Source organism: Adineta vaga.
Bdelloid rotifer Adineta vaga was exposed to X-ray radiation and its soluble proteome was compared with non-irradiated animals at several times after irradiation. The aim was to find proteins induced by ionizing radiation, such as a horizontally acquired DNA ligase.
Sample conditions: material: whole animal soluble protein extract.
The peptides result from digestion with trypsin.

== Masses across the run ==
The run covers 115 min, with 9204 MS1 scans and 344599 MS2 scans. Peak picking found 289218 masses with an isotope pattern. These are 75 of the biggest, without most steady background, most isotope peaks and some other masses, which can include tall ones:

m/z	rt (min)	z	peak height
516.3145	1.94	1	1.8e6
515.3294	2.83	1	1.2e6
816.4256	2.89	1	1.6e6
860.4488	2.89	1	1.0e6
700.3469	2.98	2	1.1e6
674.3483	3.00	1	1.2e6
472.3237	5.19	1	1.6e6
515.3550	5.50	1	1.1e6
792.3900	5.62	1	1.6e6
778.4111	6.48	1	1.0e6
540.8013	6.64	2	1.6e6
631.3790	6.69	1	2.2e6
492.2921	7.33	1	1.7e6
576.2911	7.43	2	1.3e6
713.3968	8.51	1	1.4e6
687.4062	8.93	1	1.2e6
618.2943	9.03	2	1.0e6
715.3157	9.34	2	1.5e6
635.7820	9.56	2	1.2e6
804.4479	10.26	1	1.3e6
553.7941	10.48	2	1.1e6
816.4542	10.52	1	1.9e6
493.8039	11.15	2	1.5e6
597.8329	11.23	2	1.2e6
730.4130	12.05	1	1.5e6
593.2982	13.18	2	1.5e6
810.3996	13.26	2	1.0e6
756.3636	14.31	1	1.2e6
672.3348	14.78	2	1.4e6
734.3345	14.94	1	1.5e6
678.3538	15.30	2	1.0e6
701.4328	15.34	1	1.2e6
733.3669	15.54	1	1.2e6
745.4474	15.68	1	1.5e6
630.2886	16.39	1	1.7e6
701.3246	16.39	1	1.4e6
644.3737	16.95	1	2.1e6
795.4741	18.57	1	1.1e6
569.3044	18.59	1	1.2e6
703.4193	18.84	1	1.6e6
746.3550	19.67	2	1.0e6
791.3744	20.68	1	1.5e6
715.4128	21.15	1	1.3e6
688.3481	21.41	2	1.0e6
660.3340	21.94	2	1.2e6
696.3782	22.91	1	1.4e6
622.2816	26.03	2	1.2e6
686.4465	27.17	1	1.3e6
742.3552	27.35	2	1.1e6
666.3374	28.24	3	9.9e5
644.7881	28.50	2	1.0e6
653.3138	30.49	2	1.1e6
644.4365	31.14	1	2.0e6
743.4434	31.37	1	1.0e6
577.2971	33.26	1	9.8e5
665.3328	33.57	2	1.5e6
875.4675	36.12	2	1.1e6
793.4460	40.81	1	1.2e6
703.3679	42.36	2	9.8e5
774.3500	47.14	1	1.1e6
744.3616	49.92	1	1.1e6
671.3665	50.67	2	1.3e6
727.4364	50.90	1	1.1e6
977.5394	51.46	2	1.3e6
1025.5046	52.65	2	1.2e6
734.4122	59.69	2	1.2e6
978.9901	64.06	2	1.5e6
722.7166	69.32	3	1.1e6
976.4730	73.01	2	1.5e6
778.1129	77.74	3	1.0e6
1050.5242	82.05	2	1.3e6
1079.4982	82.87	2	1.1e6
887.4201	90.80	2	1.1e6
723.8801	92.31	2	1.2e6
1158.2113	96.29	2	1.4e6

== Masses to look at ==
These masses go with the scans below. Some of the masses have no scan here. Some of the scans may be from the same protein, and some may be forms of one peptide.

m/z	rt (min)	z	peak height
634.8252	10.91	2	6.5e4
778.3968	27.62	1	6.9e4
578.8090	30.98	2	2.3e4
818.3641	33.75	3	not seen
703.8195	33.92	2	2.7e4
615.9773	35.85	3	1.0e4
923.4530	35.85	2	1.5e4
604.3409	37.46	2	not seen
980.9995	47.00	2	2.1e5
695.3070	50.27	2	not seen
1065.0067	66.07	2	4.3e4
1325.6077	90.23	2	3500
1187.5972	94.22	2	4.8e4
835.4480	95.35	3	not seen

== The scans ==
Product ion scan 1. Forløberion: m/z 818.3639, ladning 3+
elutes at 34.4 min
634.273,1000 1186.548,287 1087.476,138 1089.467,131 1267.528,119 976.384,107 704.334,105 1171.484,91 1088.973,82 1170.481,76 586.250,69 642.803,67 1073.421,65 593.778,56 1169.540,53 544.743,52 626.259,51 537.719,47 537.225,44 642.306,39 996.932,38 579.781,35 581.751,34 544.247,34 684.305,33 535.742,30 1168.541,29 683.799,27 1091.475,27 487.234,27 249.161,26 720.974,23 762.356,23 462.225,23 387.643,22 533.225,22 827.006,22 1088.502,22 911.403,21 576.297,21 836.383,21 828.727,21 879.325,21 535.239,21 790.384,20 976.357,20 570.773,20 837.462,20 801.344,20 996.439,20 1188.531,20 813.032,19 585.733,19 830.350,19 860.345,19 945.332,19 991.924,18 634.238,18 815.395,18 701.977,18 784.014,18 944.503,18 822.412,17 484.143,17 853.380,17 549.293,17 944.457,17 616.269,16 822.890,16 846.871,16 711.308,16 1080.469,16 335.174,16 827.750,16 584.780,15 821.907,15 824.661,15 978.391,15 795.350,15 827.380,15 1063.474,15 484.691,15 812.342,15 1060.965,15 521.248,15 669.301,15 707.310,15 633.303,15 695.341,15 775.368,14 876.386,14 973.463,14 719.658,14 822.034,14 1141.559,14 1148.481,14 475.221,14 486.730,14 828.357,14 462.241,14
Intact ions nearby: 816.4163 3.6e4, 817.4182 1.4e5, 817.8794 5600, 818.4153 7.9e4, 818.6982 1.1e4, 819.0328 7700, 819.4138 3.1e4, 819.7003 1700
Annotated peaks: none
Assignment: unidentified

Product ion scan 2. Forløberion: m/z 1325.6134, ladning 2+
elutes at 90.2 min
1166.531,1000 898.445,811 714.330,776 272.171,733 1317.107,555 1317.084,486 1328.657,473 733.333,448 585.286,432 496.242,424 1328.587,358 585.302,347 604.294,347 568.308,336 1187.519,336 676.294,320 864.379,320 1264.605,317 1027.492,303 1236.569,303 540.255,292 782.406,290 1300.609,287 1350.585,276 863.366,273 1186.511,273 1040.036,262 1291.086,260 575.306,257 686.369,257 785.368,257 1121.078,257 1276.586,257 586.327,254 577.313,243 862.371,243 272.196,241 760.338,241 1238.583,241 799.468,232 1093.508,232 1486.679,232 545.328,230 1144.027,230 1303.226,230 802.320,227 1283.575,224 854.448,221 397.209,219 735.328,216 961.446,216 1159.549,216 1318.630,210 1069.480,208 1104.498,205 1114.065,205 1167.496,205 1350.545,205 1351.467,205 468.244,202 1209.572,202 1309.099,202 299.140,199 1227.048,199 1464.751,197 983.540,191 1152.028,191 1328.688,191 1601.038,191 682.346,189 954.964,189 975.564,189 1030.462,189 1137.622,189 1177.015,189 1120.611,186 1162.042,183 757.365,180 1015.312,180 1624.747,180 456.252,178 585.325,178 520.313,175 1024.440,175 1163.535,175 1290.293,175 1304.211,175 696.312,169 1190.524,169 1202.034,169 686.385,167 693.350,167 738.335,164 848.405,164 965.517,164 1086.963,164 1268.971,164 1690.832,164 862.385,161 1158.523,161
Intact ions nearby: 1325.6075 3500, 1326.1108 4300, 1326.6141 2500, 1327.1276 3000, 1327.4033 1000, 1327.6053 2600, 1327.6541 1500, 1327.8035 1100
Annotated peaks: 272.17 -> y2; 496.24 -> b5-H2O; 585.29 -> b6; 604.29 -> y5; 696.31 -> b7-H2O; 714.33 -> b7; 733.33 -> y6; 785.37 -> b8; 862.37 -> y7; 898.45 -> b9; 961.45 -> y8; 1027.49 -> b10; 1187.52 -> b11; 1236.57 -> y11; 1300.61 -> b12; 1317.11 -> p-NH3²⁺
Assignment: TPE[Methyl]ATAEALEC[Carbamidomethyl]LGGAGFVEESNMPR - 75%
Protein: DNA alkylation response protein (XAT740_LOCUS37398, A0A815QCI9, Adineta ricciae), if the peptide is right

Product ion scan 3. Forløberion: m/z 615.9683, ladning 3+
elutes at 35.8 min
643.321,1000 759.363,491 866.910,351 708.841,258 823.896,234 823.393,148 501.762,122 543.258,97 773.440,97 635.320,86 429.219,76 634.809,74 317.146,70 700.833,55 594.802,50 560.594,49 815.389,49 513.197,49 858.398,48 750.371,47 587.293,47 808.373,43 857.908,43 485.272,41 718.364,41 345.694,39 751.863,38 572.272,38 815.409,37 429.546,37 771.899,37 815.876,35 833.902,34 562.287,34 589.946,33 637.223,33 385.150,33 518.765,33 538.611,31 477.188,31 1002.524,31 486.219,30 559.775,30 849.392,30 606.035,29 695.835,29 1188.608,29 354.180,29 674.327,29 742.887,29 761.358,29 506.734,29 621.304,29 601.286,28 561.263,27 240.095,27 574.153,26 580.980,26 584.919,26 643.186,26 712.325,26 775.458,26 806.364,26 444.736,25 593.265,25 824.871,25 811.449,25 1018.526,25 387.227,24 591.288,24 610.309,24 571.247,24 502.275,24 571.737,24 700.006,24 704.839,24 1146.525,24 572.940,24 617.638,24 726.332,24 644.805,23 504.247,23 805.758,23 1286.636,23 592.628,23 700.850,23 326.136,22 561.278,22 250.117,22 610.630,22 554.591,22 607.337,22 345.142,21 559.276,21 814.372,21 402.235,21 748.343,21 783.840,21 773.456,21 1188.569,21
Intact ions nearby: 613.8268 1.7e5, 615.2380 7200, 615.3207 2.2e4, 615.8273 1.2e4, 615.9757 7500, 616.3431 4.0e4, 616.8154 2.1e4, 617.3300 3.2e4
Annotated peaks: 317.15 -> int. SQT; 444.74 -> y7²⁺; 501.76 -> y8²⁺; 543.26 -> b5-H2O; 559.28 -> y9²⁺; 559.78 -> y9²⁺ iso1; 634.81 -> y11-NH3²⁺; 643.32 -> y11²⁺; 708.84 -> y12²⁺; 759.36 -> y13²⁺; 823.39 -> y14²⁺; 823.90 -> y14²⁺ iso1; 857.91 -> y15-H2O²⁺; 858.40 -> y15-NH3²⁺; 866.91 -> y15²⁺; 1002.52 -> y8; 1188.57 -> y10
Assignment: ISQTMPADNEMISRPR - 99%
Protein: Ankyrin (EDS130_LOCUS17702, A0A814KT71, Adineta ricciae)

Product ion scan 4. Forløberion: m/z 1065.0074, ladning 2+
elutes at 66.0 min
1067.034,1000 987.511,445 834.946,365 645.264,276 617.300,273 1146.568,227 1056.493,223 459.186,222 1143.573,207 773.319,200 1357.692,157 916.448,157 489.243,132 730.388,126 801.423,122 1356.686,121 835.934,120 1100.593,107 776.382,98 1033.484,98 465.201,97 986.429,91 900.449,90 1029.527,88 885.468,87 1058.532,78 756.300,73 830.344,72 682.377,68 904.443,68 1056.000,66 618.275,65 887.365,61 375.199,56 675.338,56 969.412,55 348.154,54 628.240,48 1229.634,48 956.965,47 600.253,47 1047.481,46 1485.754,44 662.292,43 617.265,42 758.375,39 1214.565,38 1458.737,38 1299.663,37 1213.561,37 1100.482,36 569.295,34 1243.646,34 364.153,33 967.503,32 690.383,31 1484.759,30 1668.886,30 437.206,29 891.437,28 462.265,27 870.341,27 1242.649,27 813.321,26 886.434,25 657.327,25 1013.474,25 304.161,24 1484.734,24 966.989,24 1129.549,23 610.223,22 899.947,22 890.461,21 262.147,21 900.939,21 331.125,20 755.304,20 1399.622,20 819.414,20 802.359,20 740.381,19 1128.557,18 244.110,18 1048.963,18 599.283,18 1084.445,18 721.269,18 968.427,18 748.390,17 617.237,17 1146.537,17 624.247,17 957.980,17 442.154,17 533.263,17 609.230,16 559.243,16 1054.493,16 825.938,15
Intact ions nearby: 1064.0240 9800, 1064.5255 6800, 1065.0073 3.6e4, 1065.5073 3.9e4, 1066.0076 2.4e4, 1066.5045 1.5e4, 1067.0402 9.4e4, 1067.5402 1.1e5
Annotated peaks: 304.16 -> y2; 331.13 -> b3; 375.20 -> y3; 442.15 -> b4-NH3; 459.19 -> b4; 489.24 -> y4; 599.28 -> y5-H2O; 617.27 -> a5; 617.30 -> y5; 628.24 -> b5-NH3; 645.26 -> b5; 730.39 -> y6; 755.30 -> b6-H2O; 756.30 -> b6-NH3; 773.32 -> b6; 801.42 -> y7; 813.32 -> b7-NH3; 830.34 -> b7; 870.34 -> b8-NH3; 887.37 -> b8; 891.44 -> y16-NH3²⁺; 899.95 -> y16²⁺; 916.45 -> y8; 956.97 -> y17²⁺; 968.43 -> b9-H2O; 969.41 -> b9-NH3; 986.43 -> b9; 1029.53 -> y9; 1056.00 -> p-H2O²⁺; 1056.49 -> p-NH3²⁺; 1100.48 -> b10; 1143.57 -> y10; 1213.56 -> b11; 1214.57 -> b11 iso1; 1242.65 -> y11; 1243.65 -> y11 iso1; 1299.66 -> y12; 1356.69 -> y13; 1357.69 -> y13 iso1; 1399.62 -> b13; 1484.73 -> y14
Assignment: DTNQWQGGVNLDAIQNAER - 99%
Protein: FAD dependent oxidoreductase (EDS130_LOCUS21508, A0A814R6J2, Adineta ricciae)

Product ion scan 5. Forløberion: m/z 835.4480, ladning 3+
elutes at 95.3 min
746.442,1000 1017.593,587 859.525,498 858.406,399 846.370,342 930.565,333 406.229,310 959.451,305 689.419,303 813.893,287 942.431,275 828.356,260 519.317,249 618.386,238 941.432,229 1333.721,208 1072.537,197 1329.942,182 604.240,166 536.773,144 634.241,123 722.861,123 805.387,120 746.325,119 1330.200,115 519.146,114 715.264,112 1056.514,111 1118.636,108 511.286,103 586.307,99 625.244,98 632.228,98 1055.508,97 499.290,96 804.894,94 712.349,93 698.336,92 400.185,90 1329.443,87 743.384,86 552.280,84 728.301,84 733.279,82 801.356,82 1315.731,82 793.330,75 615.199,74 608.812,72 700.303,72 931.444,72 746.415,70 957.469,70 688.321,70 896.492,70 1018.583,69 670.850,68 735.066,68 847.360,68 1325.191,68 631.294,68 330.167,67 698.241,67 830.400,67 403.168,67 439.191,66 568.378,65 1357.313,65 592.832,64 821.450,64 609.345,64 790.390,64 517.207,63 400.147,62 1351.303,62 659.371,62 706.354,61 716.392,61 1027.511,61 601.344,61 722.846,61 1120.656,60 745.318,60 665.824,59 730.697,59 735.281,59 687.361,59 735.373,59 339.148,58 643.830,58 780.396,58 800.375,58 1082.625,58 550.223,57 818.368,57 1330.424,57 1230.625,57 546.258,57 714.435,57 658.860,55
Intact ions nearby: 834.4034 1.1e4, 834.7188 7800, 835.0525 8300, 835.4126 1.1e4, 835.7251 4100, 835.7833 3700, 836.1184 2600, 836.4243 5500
Annotated peaks: 330.17 -> b3; 517.21 -> int. DC[Carbamidomethyl]QL; 618.39 -> y6; 658.86 -> y15-NH3²⁺; 689.42 -> y7; 715.26 -> b6-H2O; 733.28 -> b6; 746.44 -> y8; 818.37 -> a7; 828.36 -> b7-H2O; 846.37 -> b7; 859.53 -> y9; 930.57 -> y10; 941.43 -> b8-H2O; 942.43 -> b8-NH3; 959.45 -> b8; 1017.59 -> y11; 1055.51 -> b9-NH3; 1056.51 -> b9-NH3 iso1; 1072.54 -> b9; 1118.64 -> y12; 1315.73 -> y15-H2O; 1333.72 -> y15
Assignment: TIDDC[Carbamidomethyl]QLLIVGGTTSALGAILSASK - 99%
Protein: a variant or close relative of FAD dependent oxidoreductase (EDS130_LOCUS21508, A0A814R6J2, Adineta ricciae)

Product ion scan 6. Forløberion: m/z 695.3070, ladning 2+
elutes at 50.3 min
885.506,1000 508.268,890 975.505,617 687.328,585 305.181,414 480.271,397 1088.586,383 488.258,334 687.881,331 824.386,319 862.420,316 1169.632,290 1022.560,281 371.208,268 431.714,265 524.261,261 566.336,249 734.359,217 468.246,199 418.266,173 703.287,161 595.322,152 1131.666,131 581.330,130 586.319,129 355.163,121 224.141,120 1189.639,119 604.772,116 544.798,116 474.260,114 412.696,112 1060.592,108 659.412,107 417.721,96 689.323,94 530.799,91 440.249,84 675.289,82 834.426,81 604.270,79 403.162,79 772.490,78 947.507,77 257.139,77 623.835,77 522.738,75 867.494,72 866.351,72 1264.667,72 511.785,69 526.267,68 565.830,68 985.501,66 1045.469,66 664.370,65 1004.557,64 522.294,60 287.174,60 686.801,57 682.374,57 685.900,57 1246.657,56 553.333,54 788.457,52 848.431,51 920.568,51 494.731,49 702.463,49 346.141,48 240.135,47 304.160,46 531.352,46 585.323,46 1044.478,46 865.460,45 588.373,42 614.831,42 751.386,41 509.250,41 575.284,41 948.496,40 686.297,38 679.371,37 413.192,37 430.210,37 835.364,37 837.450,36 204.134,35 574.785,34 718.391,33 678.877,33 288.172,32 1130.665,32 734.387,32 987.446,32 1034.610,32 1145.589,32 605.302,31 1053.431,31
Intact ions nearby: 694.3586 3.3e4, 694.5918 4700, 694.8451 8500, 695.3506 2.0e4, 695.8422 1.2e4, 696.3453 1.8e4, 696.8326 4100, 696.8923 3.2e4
Annotated peaks: 346.14 -> b3; 403.16 -> b4; 412.70 -> y5²⁺; 522.74 -> y7²⁺; 524.26 -> y3; 604.27 -> y8²⁺; 604.77 -> y8²⁺ iso1; 675.29 -> a6; 686.30 -> p-H2O²⁺; 686.80 -> p-NH3²⁺; 687.33 -> y4; 703.29 -> b6; 824.39 -> y5; 866.35 -> b7; 987.45 -> y6; 1044.48 -> y7
Assignment: [Gln->pyro-Glu]-QAYGYHYWYR - 90%
Protein: FAD dependent oxidoreductase (EDS130_LOCUS21508, A0A814R6J2, Adineta ricciae)

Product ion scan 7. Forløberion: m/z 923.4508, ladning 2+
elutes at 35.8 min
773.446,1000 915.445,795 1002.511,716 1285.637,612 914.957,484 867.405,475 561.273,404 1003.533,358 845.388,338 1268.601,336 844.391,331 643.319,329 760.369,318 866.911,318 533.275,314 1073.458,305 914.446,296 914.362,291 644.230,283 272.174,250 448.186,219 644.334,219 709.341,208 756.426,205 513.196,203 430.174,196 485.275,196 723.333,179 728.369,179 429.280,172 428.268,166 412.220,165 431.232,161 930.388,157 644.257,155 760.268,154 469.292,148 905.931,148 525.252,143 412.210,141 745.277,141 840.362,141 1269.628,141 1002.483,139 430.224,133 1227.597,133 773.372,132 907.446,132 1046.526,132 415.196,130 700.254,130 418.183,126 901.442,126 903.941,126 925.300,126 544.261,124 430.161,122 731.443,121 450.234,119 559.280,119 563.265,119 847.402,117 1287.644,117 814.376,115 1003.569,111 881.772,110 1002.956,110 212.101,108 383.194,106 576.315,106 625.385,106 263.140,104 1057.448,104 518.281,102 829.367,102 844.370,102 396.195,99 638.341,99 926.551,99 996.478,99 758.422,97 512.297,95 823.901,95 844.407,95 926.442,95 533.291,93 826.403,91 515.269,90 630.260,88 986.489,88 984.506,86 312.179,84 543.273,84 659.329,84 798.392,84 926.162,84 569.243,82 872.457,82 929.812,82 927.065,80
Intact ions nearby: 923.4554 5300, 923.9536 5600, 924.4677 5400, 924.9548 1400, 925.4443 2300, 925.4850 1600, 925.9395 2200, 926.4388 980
Same neutral mass as scan 3, at another charge and at about the same time. Shared peaks include that scan's y8, y9²⁺, y11²⁺ and y15²⁺.
Annotated peaks: 272.17 -> y2; 412.22 -> b4-H2O; 428.27 -> y3; 430.16 -> int. ADNE; 430.22 -> b4; 448.19 -> int. SQTM; 533.28 -> a5; 559.28 -> y9²⁺; 561.27 -> b5; 643.32 -> y11²⁺; 814.38 -> y14-H2O²⁺; 844.39 -> b8; 845.39 -> b8 iso1; 866.91 -> y15²⁺; 867.41 -> y15²⁺ iso1; 914.45 -> p-H2O²⁺; 984.51 -> y8-H2O; 1002.51 -> y8; 1268.60 -> y11-NH3; 1285.64 -> y11
Assignment: ISQTMPADNEMISRPR - 90%
Protein: Ankyrin (EDS130_LOCUS17702, A0A814KT71, Adineta ricciae)

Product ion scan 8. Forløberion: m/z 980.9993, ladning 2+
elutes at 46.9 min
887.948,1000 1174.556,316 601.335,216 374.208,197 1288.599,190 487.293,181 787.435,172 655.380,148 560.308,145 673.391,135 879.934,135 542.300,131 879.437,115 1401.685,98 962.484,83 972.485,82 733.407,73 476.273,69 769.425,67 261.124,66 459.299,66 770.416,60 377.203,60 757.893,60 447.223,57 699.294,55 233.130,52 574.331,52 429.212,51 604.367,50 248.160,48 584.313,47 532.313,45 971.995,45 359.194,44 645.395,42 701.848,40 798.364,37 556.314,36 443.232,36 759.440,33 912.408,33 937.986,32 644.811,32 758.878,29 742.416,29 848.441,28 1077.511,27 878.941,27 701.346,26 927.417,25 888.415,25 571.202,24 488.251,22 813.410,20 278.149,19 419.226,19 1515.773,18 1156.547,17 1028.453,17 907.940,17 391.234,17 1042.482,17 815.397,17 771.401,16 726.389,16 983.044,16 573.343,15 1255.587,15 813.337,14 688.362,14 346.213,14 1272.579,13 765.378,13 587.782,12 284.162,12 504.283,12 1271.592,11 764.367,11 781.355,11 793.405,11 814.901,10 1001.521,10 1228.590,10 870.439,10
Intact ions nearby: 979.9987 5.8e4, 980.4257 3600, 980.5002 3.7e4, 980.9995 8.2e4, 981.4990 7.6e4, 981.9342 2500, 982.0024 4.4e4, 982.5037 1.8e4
Annotated peaks: 233.13 -> int. PY-CO; 248.16 -> y2; 261.12 -> int. PY; 284.16 -> b3; 359.19 -> y3-H2O; 374.21 -> int. PYL; 377.20 -> y3; 419.23 -> a4; 429.21 -> b4-H2O; 447.22 -> b4; 476.27 -> y4; 487.29 -> int. PYLL; 504.28 -> int. YLLN; 532.31 -> a5; 542.30 -> b5-H2O; 560.31 -> b5; 571.20 -> int. PDNDE; 587.78 -> y10²⁺; 601.34 -> int. PYLLN; 604.37 -> y5; 644.81 -> y11²⁺; 645.40 -> a6; 655.38 -> b6-H2O; 673.39 -> b6; 699.29 -> int. PDNDEK; 701.35 -> y12²⁺; 701.85 -> y12²⁺ iso1; 733.41 -> y6; 757.89 -> y13²⁺; 759.44 -> a7; 769.43 -> b7-H2O; 770.42 -> b7-NH3; 787.44 -> b7; 848.44 -> y7; 878.94 -> y15-H2O²⁺; 879.44 -> y15-NH3²⁺; 879.93 -> y15-NH3²⁺ iso1; 887.95 -> y15²⁺; 907.94 -> b16²⁺; 962.48 -> y8; 972.00 -> p-H2O²⁺; 972.49 -> p-NH3²⁺; 1077.51 -> y9; 1156.55 -> y10-H2O; 1174.56 -> y10; 1228.59 -> b11; 1271.59 -> y11-NH3; 1288.60 -> y11; 1401.69 -> y12
Assignment: SVPYLLNPDNDEKVETK - 75%

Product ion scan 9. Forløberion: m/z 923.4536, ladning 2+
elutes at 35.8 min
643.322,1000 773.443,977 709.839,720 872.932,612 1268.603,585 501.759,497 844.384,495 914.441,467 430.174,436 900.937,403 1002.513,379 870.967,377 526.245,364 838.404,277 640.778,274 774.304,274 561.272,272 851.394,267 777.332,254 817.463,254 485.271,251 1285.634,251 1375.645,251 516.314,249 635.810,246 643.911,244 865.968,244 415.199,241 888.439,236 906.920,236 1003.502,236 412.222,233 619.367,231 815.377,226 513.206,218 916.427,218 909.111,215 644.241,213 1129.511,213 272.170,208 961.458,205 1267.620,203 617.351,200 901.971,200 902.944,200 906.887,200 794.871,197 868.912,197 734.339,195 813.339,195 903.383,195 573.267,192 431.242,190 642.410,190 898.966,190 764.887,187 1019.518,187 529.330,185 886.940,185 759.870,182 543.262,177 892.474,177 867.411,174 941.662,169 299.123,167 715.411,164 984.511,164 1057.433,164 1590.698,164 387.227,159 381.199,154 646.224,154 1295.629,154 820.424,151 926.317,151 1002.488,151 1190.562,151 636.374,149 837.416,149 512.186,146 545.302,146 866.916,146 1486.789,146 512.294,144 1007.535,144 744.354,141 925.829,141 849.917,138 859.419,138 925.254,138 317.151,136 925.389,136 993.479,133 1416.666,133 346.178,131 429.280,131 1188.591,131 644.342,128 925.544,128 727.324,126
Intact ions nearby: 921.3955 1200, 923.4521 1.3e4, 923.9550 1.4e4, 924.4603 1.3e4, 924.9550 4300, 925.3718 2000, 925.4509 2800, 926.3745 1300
The same precursor as scan 7 and at about the same time. Shared peaks include scan 7's b5, b8, y2, y8, y11, y11²⁺ and y15²⁺.
Annotated peaks: 272.17 -> y2; 412.22 -> b4-H2O; 501.76 -> y8²⁺; 543.26 -> b5-H2O; 561.27 -> b5; 643.32 -> y11²⁺; 844.38 -> b8; 866.92 -> y15²⁺; 867.41 -> y15²⁺ iso1; 914.44 -> p-H2O²⁺; 984.51 -> y8-H2O; 1002.51 -> y8; 1188.59 -> y10; 1267.62 -> y11-H2O; 1268.60 -> y11-NH3; 1285.63 -> y11; 1416.67 -> y12
Assignment: ISQTMPADNEMISRPR - 90%
Protein: Ankyrin (EDS130_LOCUS17702, A0A814KT71, Adineta ricciae)

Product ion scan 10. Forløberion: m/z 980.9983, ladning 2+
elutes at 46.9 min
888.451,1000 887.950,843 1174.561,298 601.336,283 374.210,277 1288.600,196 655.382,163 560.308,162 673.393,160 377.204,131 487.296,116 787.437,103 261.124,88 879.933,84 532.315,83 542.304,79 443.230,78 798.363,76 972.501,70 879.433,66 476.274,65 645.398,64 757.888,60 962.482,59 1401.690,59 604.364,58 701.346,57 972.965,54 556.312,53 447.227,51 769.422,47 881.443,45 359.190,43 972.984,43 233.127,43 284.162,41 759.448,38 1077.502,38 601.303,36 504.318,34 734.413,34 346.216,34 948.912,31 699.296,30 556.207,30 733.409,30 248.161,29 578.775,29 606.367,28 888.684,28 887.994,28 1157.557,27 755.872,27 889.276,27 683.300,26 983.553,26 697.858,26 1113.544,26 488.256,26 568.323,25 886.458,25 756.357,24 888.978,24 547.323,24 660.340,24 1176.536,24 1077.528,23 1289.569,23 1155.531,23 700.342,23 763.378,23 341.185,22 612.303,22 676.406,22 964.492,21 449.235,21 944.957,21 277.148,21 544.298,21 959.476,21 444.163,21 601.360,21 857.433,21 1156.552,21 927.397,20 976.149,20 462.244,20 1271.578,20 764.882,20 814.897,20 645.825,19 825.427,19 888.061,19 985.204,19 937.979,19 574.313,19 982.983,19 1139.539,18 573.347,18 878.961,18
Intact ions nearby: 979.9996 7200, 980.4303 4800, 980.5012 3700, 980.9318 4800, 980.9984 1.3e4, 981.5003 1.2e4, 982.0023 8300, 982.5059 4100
Annotated peaks: 233.13 -> int. PY-CO; 248.16 -> y2; 261.12 -> int. PY; 284.16 -> b3; 359.19 -> y3-H2O; 374.21 -> int. PYL; 377.20 -> y3; 447.23 -> b4; 476.27 -> y4; 487.30 -> int. PYLL; 532.32 -> a5; 542.30 -> b5-H2O; 560.31 -> b5; 578.78 -> y10-H2O²⁺; 601.34 -> int. PYLLN; 604.36 -> y5; 645.40 -> a6; 655.38 -> b6-H2O; 673.39 -> b6; 699.30 -> int. PDNDEK; 701.35 -> y12²⁺; 733.41 -> y6; 757.89 -> y13²⁺; 769.42 -> b7-H2O; 787.44 -> b7; 857.43 -> b15²⁺; 879.43 -> y15-NH3²⁺; 879.93 -> y15-NH3²⁺ iso1; 887.95 -> y15²⁺; 888.45 -> y15²⁺ iso1; 962.48 -> y8; 1077.50 -> y9; 1156.55 -> y10-H2O; 1157.56 -> y10-H2O iso1; 1174.56 -> y10; 1271.58 -> y11-NH3; 1288.60 -> y11; 1401.69 -> y12
Assignment: SVPYLLNPDNDEKVETK - 75%

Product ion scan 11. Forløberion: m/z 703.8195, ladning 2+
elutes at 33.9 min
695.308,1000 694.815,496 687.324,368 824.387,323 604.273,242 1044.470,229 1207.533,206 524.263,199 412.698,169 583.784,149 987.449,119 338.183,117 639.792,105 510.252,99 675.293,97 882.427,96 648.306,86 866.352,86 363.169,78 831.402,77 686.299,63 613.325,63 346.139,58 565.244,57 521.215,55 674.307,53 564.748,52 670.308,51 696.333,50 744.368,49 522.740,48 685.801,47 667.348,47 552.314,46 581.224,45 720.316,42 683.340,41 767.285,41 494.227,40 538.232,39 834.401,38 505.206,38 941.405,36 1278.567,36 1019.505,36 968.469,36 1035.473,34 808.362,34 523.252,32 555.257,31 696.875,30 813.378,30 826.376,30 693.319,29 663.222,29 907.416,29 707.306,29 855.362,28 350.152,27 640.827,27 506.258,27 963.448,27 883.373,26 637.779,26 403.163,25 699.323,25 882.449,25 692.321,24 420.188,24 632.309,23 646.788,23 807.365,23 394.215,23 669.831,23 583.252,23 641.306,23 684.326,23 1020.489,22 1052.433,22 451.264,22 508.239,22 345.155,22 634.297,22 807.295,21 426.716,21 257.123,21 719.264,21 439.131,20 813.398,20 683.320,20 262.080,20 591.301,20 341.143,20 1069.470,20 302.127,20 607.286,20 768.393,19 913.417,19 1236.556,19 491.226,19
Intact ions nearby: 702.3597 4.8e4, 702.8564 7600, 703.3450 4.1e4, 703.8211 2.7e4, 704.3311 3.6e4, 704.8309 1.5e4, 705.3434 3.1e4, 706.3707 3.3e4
Relative to scan 6, the neutral mass is about 17.02 Da heavier. Shared peaks include scan 6's y3, y4, y5, y5²⁺, y6, y7, y7²⁺ and y8²⁺. Shifted by that mass: that scan's b3 to 363.17, b4 to 420.19, b6 to 720.32, b7 to 883.37.
Annotated peaks: 338.18 -> y2; 345.16 -> b3-H2O; 346.14 -> b3-NH3; 350.15 -> int. YW; 363.17 -> b3; 403.16 -> b4-NH3; 412.70 -> y5²⁺; 420.19 -> b4; 494.23 -> y6²⁺; 521.22 -> int. YGYH; 522.74 -> y7²⁺; 524.26 -> y3; 555.26 -> a5; 565.24 -> b5-H2O; 583.25 -> b5; 604.27 -> y8²⁺; 639.79 -> y9²⁺; 670.31 -> y4-NH3; 687.32 -> y4; 692.32 -> a6; 694.82 -> p-H2O²⁺; 695.31 -> p-NH3²⁺; 720.32 -> b6; 807.37 -> y5-NH3; 824.39 -> y5; 866.35 -> b7-NH3; 883.37 -> b7; 987.45 -> y6; 1044.47 -> y7; 1052.43 -> b8-NH3; 1069.47 -> b8; 1207.53 -> y8; 1278.57 -> y9
Assignment: QAYGYHYWYR - 99%
Protein: FAD dependent oxidoreductase (EDS130_LOCUS21508, A0A814R6J2, Adineta ricciae)

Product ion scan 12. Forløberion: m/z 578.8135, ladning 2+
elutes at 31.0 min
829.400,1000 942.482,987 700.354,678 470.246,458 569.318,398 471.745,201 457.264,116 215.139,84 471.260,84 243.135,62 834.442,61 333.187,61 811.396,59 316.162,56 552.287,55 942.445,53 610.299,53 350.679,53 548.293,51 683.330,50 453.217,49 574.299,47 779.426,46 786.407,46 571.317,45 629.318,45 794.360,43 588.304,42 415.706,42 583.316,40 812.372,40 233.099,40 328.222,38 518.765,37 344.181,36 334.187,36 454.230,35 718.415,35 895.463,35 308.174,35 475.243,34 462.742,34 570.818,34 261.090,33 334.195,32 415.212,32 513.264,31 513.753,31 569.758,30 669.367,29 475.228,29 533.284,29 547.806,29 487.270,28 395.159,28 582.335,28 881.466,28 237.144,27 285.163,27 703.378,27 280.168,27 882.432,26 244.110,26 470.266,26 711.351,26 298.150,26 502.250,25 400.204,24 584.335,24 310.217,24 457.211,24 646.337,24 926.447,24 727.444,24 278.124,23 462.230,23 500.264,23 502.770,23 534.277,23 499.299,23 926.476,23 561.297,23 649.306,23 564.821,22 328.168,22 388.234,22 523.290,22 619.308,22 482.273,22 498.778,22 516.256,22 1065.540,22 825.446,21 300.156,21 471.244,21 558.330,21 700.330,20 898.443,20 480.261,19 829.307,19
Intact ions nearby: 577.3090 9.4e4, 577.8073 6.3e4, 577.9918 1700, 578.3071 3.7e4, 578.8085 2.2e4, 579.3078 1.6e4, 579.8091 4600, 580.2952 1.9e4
Annotated peaks: 215.14 -> b2; 243.14 -> int. IE; 261.09 -> int. EM; 285.16 -> y5²⁺; 310.22 -> b3-H2O; 316.16 -> y3-NH3; 328.22 -> b3; 333.19 -> y3; 350.68 -> y6²⁺; 453.22 -> y4-NH3; 457.26 -> b4; 462.74 -> y8-H2O²⁺; 470.25 -> y4; 471.75 -> y8²⁺; 552.29 -> y5-NH3; 569.32 -> y5; 588.30 -> b5; 669.37 -> b6-H2O; 683.33 -> y6-NH3; 700.35 -> y6; 811.40 -> y7-H2O; 812.37 -> y7-NH3; 829.40 -> y7; 881.47 -> b8; 942.48 -> y8
Assignment: TIIEMVHGTR - 99%
Protein: DNA alkylation response protein (XAT740_LOCUS37398, A0A815QCI9, Adineta ricciae)

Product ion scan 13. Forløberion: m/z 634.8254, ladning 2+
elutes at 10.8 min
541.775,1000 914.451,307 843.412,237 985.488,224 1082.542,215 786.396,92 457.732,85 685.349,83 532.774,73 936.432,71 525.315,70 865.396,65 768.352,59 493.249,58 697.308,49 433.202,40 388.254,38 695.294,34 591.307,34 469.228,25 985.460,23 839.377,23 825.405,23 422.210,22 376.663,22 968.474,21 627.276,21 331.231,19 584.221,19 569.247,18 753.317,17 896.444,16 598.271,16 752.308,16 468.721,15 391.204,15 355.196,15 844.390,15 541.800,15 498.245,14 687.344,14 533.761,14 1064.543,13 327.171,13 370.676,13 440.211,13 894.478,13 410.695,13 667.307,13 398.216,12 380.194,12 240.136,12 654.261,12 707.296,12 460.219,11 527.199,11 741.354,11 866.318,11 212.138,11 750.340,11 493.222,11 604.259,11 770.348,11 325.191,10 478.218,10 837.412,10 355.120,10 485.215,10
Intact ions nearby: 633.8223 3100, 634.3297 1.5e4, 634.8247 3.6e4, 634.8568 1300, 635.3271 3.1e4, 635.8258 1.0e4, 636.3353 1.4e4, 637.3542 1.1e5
Annotated peaks: 240.14 -> int. PAA; 331.23 -> y3; 355.12 -> int. C[Carbamidomethyl]HG; 355.20 -> b4; 388.25 -> y4; 422.21 -> y8²⁺; 457.73 -> y9²⁺; 493.25 -> y10²⁺; 525.32 -> y5; 532.77 -> y11-H2O²⁺; 541.78 -> y11²⁺; 591.31 -> y12²⁺; 685.35 -> y6; 786.40 -> y7; 825.41 -> y8-H2O; 843.41 -> y8; 896.44 -> y9-H2O; 914.45 -> y9; 968.47 -> y10-NH3; 985.49 -> y10; 1064.54 -> y11-H2O; 1082.54 -> y11
Assignment: SVPAAGTC[Carbamidomethyl]HGLAK - 99%
Protein: FAD dependent oxidoreductase (EDS130_LOCUS21508, A0A814R6J2, Adineta ricciae)

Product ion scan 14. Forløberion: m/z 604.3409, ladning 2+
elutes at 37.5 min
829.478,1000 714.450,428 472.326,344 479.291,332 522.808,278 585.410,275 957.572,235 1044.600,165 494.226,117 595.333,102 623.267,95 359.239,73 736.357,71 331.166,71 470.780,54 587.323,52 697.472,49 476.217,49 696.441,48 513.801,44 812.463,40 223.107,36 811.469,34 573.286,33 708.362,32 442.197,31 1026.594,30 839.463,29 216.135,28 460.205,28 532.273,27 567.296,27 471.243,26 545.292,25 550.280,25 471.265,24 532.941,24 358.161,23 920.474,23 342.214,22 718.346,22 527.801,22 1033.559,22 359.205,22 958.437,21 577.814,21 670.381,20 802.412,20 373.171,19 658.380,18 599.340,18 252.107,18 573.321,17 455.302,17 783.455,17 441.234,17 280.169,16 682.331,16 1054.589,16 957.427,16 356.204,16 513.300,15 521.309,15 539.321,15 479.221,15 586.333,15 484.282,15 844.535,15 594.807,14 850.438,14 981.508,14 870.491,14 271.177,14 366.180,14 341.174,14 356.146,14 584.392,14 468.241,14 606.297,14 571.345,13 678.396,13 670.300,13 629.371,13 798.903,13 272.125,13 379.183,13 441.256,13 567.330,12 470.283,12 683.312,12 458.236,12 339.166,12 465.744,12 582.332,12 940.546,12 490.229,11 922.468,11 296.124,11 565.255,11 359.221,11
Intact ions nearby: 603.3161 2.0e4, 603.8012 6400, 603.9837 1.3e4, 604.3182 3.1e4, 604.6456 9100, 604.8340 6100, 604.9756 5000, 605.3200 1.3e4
Annotated peaks: 216.14 -> int. SK; 223.11 -> a2; 271.18 -> y2-NH3; 342.21 -> y3-NH3; 358.16 -> int. DEI; 359.24 -> y3; 373.17 -> int. KDE; 455.30 -> y4-NH3; 460.21 -> int. SKDE; 470.28 -> y8-H2O²⁺; 470.78 -> y8-NH3²⁺; 471.24 -> int. DEIL; 472.33 -> y4; 476.22 -> b4-H2O; 479.29 -> y8²⁺; 494.23 -> b4; 513.80 -> y9-H2O²⁺; 522.81 -> y9²⁺; 585.41 -> y5; 595.33 -> p-H2O²⁺; 623.27 -> b5; 696.44 -> y6-H2O; 708.36 -> a6; 714.45 -> y6; 718.35 -> b6-H2O; 736.36 -> b6; 811.47 -> y7-H2O; 829.48 -> y7; 920.47 -> b8; 940.55 -> y8-NH3; 957.57 -> y8; 1026.59 -> y9-H2O; 1033.56 -> b9; 1044.60 -> y9
Assignment: YSKDEILALR - 90%; else YSKDEIIALR - 10%
The sequence fits with Ile and with Leu.
Protein: Centromere protein S (EDS130_LOCUS37942, A0A815MX53, Adineta ricciae)

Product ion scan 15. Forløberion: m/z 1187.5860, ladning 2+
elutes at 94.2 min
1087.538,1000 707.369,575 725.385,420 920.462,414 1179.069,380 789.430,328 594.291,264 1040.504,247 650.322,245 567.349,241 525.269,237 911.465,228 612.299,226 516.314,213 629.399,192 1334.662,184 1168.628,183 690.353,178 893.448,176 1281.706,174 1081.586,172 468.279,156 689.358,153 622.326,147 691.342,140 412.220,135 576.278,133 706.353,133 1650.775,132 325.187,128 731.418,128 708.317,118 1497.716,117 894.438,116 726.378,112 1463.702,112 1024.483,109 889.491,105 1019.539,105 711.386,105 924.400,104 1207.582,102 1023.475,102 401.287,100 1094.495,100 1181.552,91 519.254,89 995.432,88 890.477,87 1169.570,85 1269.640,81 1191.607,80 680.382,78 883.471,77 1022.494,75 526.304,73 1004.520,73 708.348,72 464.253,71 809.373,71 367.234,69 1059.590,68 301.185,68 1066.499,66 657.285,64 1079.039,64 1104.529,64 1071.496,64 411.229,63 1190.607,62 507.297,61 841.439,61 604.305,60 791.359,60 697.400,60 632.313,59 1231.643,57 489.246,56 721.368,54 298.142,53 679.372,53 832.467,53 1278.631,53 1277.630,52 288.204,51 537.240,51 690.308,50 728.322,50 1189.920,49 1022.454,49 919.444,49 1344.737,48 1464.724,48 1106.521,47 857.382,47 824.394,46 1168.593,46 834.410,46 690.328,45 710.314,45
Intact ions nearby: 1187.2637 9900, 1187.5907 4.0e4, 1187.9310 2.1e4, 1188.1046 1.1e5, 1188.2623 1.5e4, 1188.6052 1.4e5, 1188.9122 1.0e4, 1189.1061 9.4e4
Annotated peaks: 288.20 -> y2; 298.14 -> b3; 325.19 -> int. PLN; 401.29 -> y3; 411.23 -> b4; 412.22 -> int. PLNS; 516.31 -> y4; 525.27 -> b5; 594.29 -> b6-H2O; 612.30 -> b6; 629.40 -> y5; 707.37 -> b7-H2O; 708.35 -> b7-NH3; 711.39 -> int. PLNSIW; 725.39 -> b7; 789.43 -> y6; 883.47 -> a8; 893.45 -> b8-H2O; 894.44 -> b8-NH3; 911.47 -> b8; 920.46 -> y7; 1019.54 -> y8; 1022.49 -> b9-H2O; 1023.48 -> b9-NH3; 1024.48 -> b9-NH3 iso1; 1040.50 -> b9; 1079.04 -> y19-NH3²⁺; 1087.54 -> y19²⁺; 1179.07 -> p-NH3²⁺; 1190.61 -> y10; 1191.61 -> y10 iso1; 1277.63 -> y11; 1278.63 -> y11 iso1; 1334.66 -> y12; 1463.70 -> y13
Assignment: EAPLNSIWEGSGNVMC[Carbamidomethyl]LDILR - 99%
Protein: DNA alkylation response protein (XAT740_LOCUS37398, A0A815QCI9, Adineta ricciae)
Probable co-eluting peptide: IDSASAYTDAVISPFYDSLLVK (2+, m/z 1188.11): 708.32 -> b7; 809.37 -> b8; 924.40 -> b9; 995.43 -> b10; 1168.63 -> y10; 1207.58 -> b12; 1281.71 -> y11

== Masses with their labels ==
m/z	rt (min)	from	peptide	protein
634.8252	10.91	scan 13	SVPAAGTC[Carbamidomethyl]HGLAK	FAD dependent oxidoreductase (A0A814R6J2)
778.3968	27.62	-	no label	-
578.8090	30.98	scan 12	TIIEMVHGTR	DNA alkylation response protein (A0A815QCI9)
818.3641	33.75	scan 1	no label	-
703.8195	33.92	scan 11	QAYGYHYWYR	FAD dependent oxidoreductase (A0A814R6J2)
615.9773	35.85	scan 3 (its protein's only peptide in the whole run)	ISQTMPADNEMISRPR	Ankyrin (A0A814KT71) (rests on one peptide)
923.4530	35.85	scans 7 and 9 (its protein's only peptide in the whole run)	ISQTMPADNEMISRPR	Ankyrin (A0A814KT71) (rests on one peptide)
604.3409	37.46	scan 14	YSKDEILALR	Centromere protein S (A0A815MX53)
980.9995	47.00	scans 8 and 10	SVPYLLNPDNDEKVETK (uncertain)	-
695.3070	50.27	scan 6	[Gln->pyro-Glu]-QAYGYHYWYR	FAD dependent oxidoreductase (A0A814R6J2)
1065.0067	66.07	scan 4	DTNQWQGGVNLDAIQNAER	FAD dependent oxidoreductase (A0A814R6J2)
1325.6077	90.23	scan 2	TPE[Methyl]ATAEALEC[Carbamidomethyl]LGGAGFVEESNMPR (uncertain)	DNA alkylation response protein (A0A815QCI9), if the peptide is right
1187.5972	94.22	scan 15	EAPLNSIWEGSGNVMC[Carbamidomethyl]LDILR	DNA alkylation response protein (A0A815QCI9)
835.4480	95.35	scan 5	TIDDC[Carbamidomethyl]QLLIVGGTTSALGAILSASK	a variant or close relative of FAD dependent oxidoreductase (A0A814R6J2)

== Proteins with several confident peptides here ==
- Scans 4, 5, 6, 11 and 13: 4 peptides of FAD dependent oxidoreductase (EDS130_LOCUS21508, A0A814R6J2, Adineta ricciae) or of its close relatives.
- Scans 12 and 15: 2 peptides of DNA alkylation response protein (XAT740_LOCUS37398, A0A815QCI9, Adineta ricciae). These scans cover residues 367-376 and 495-515 of its 626 residues. Scan 2 may belong here too.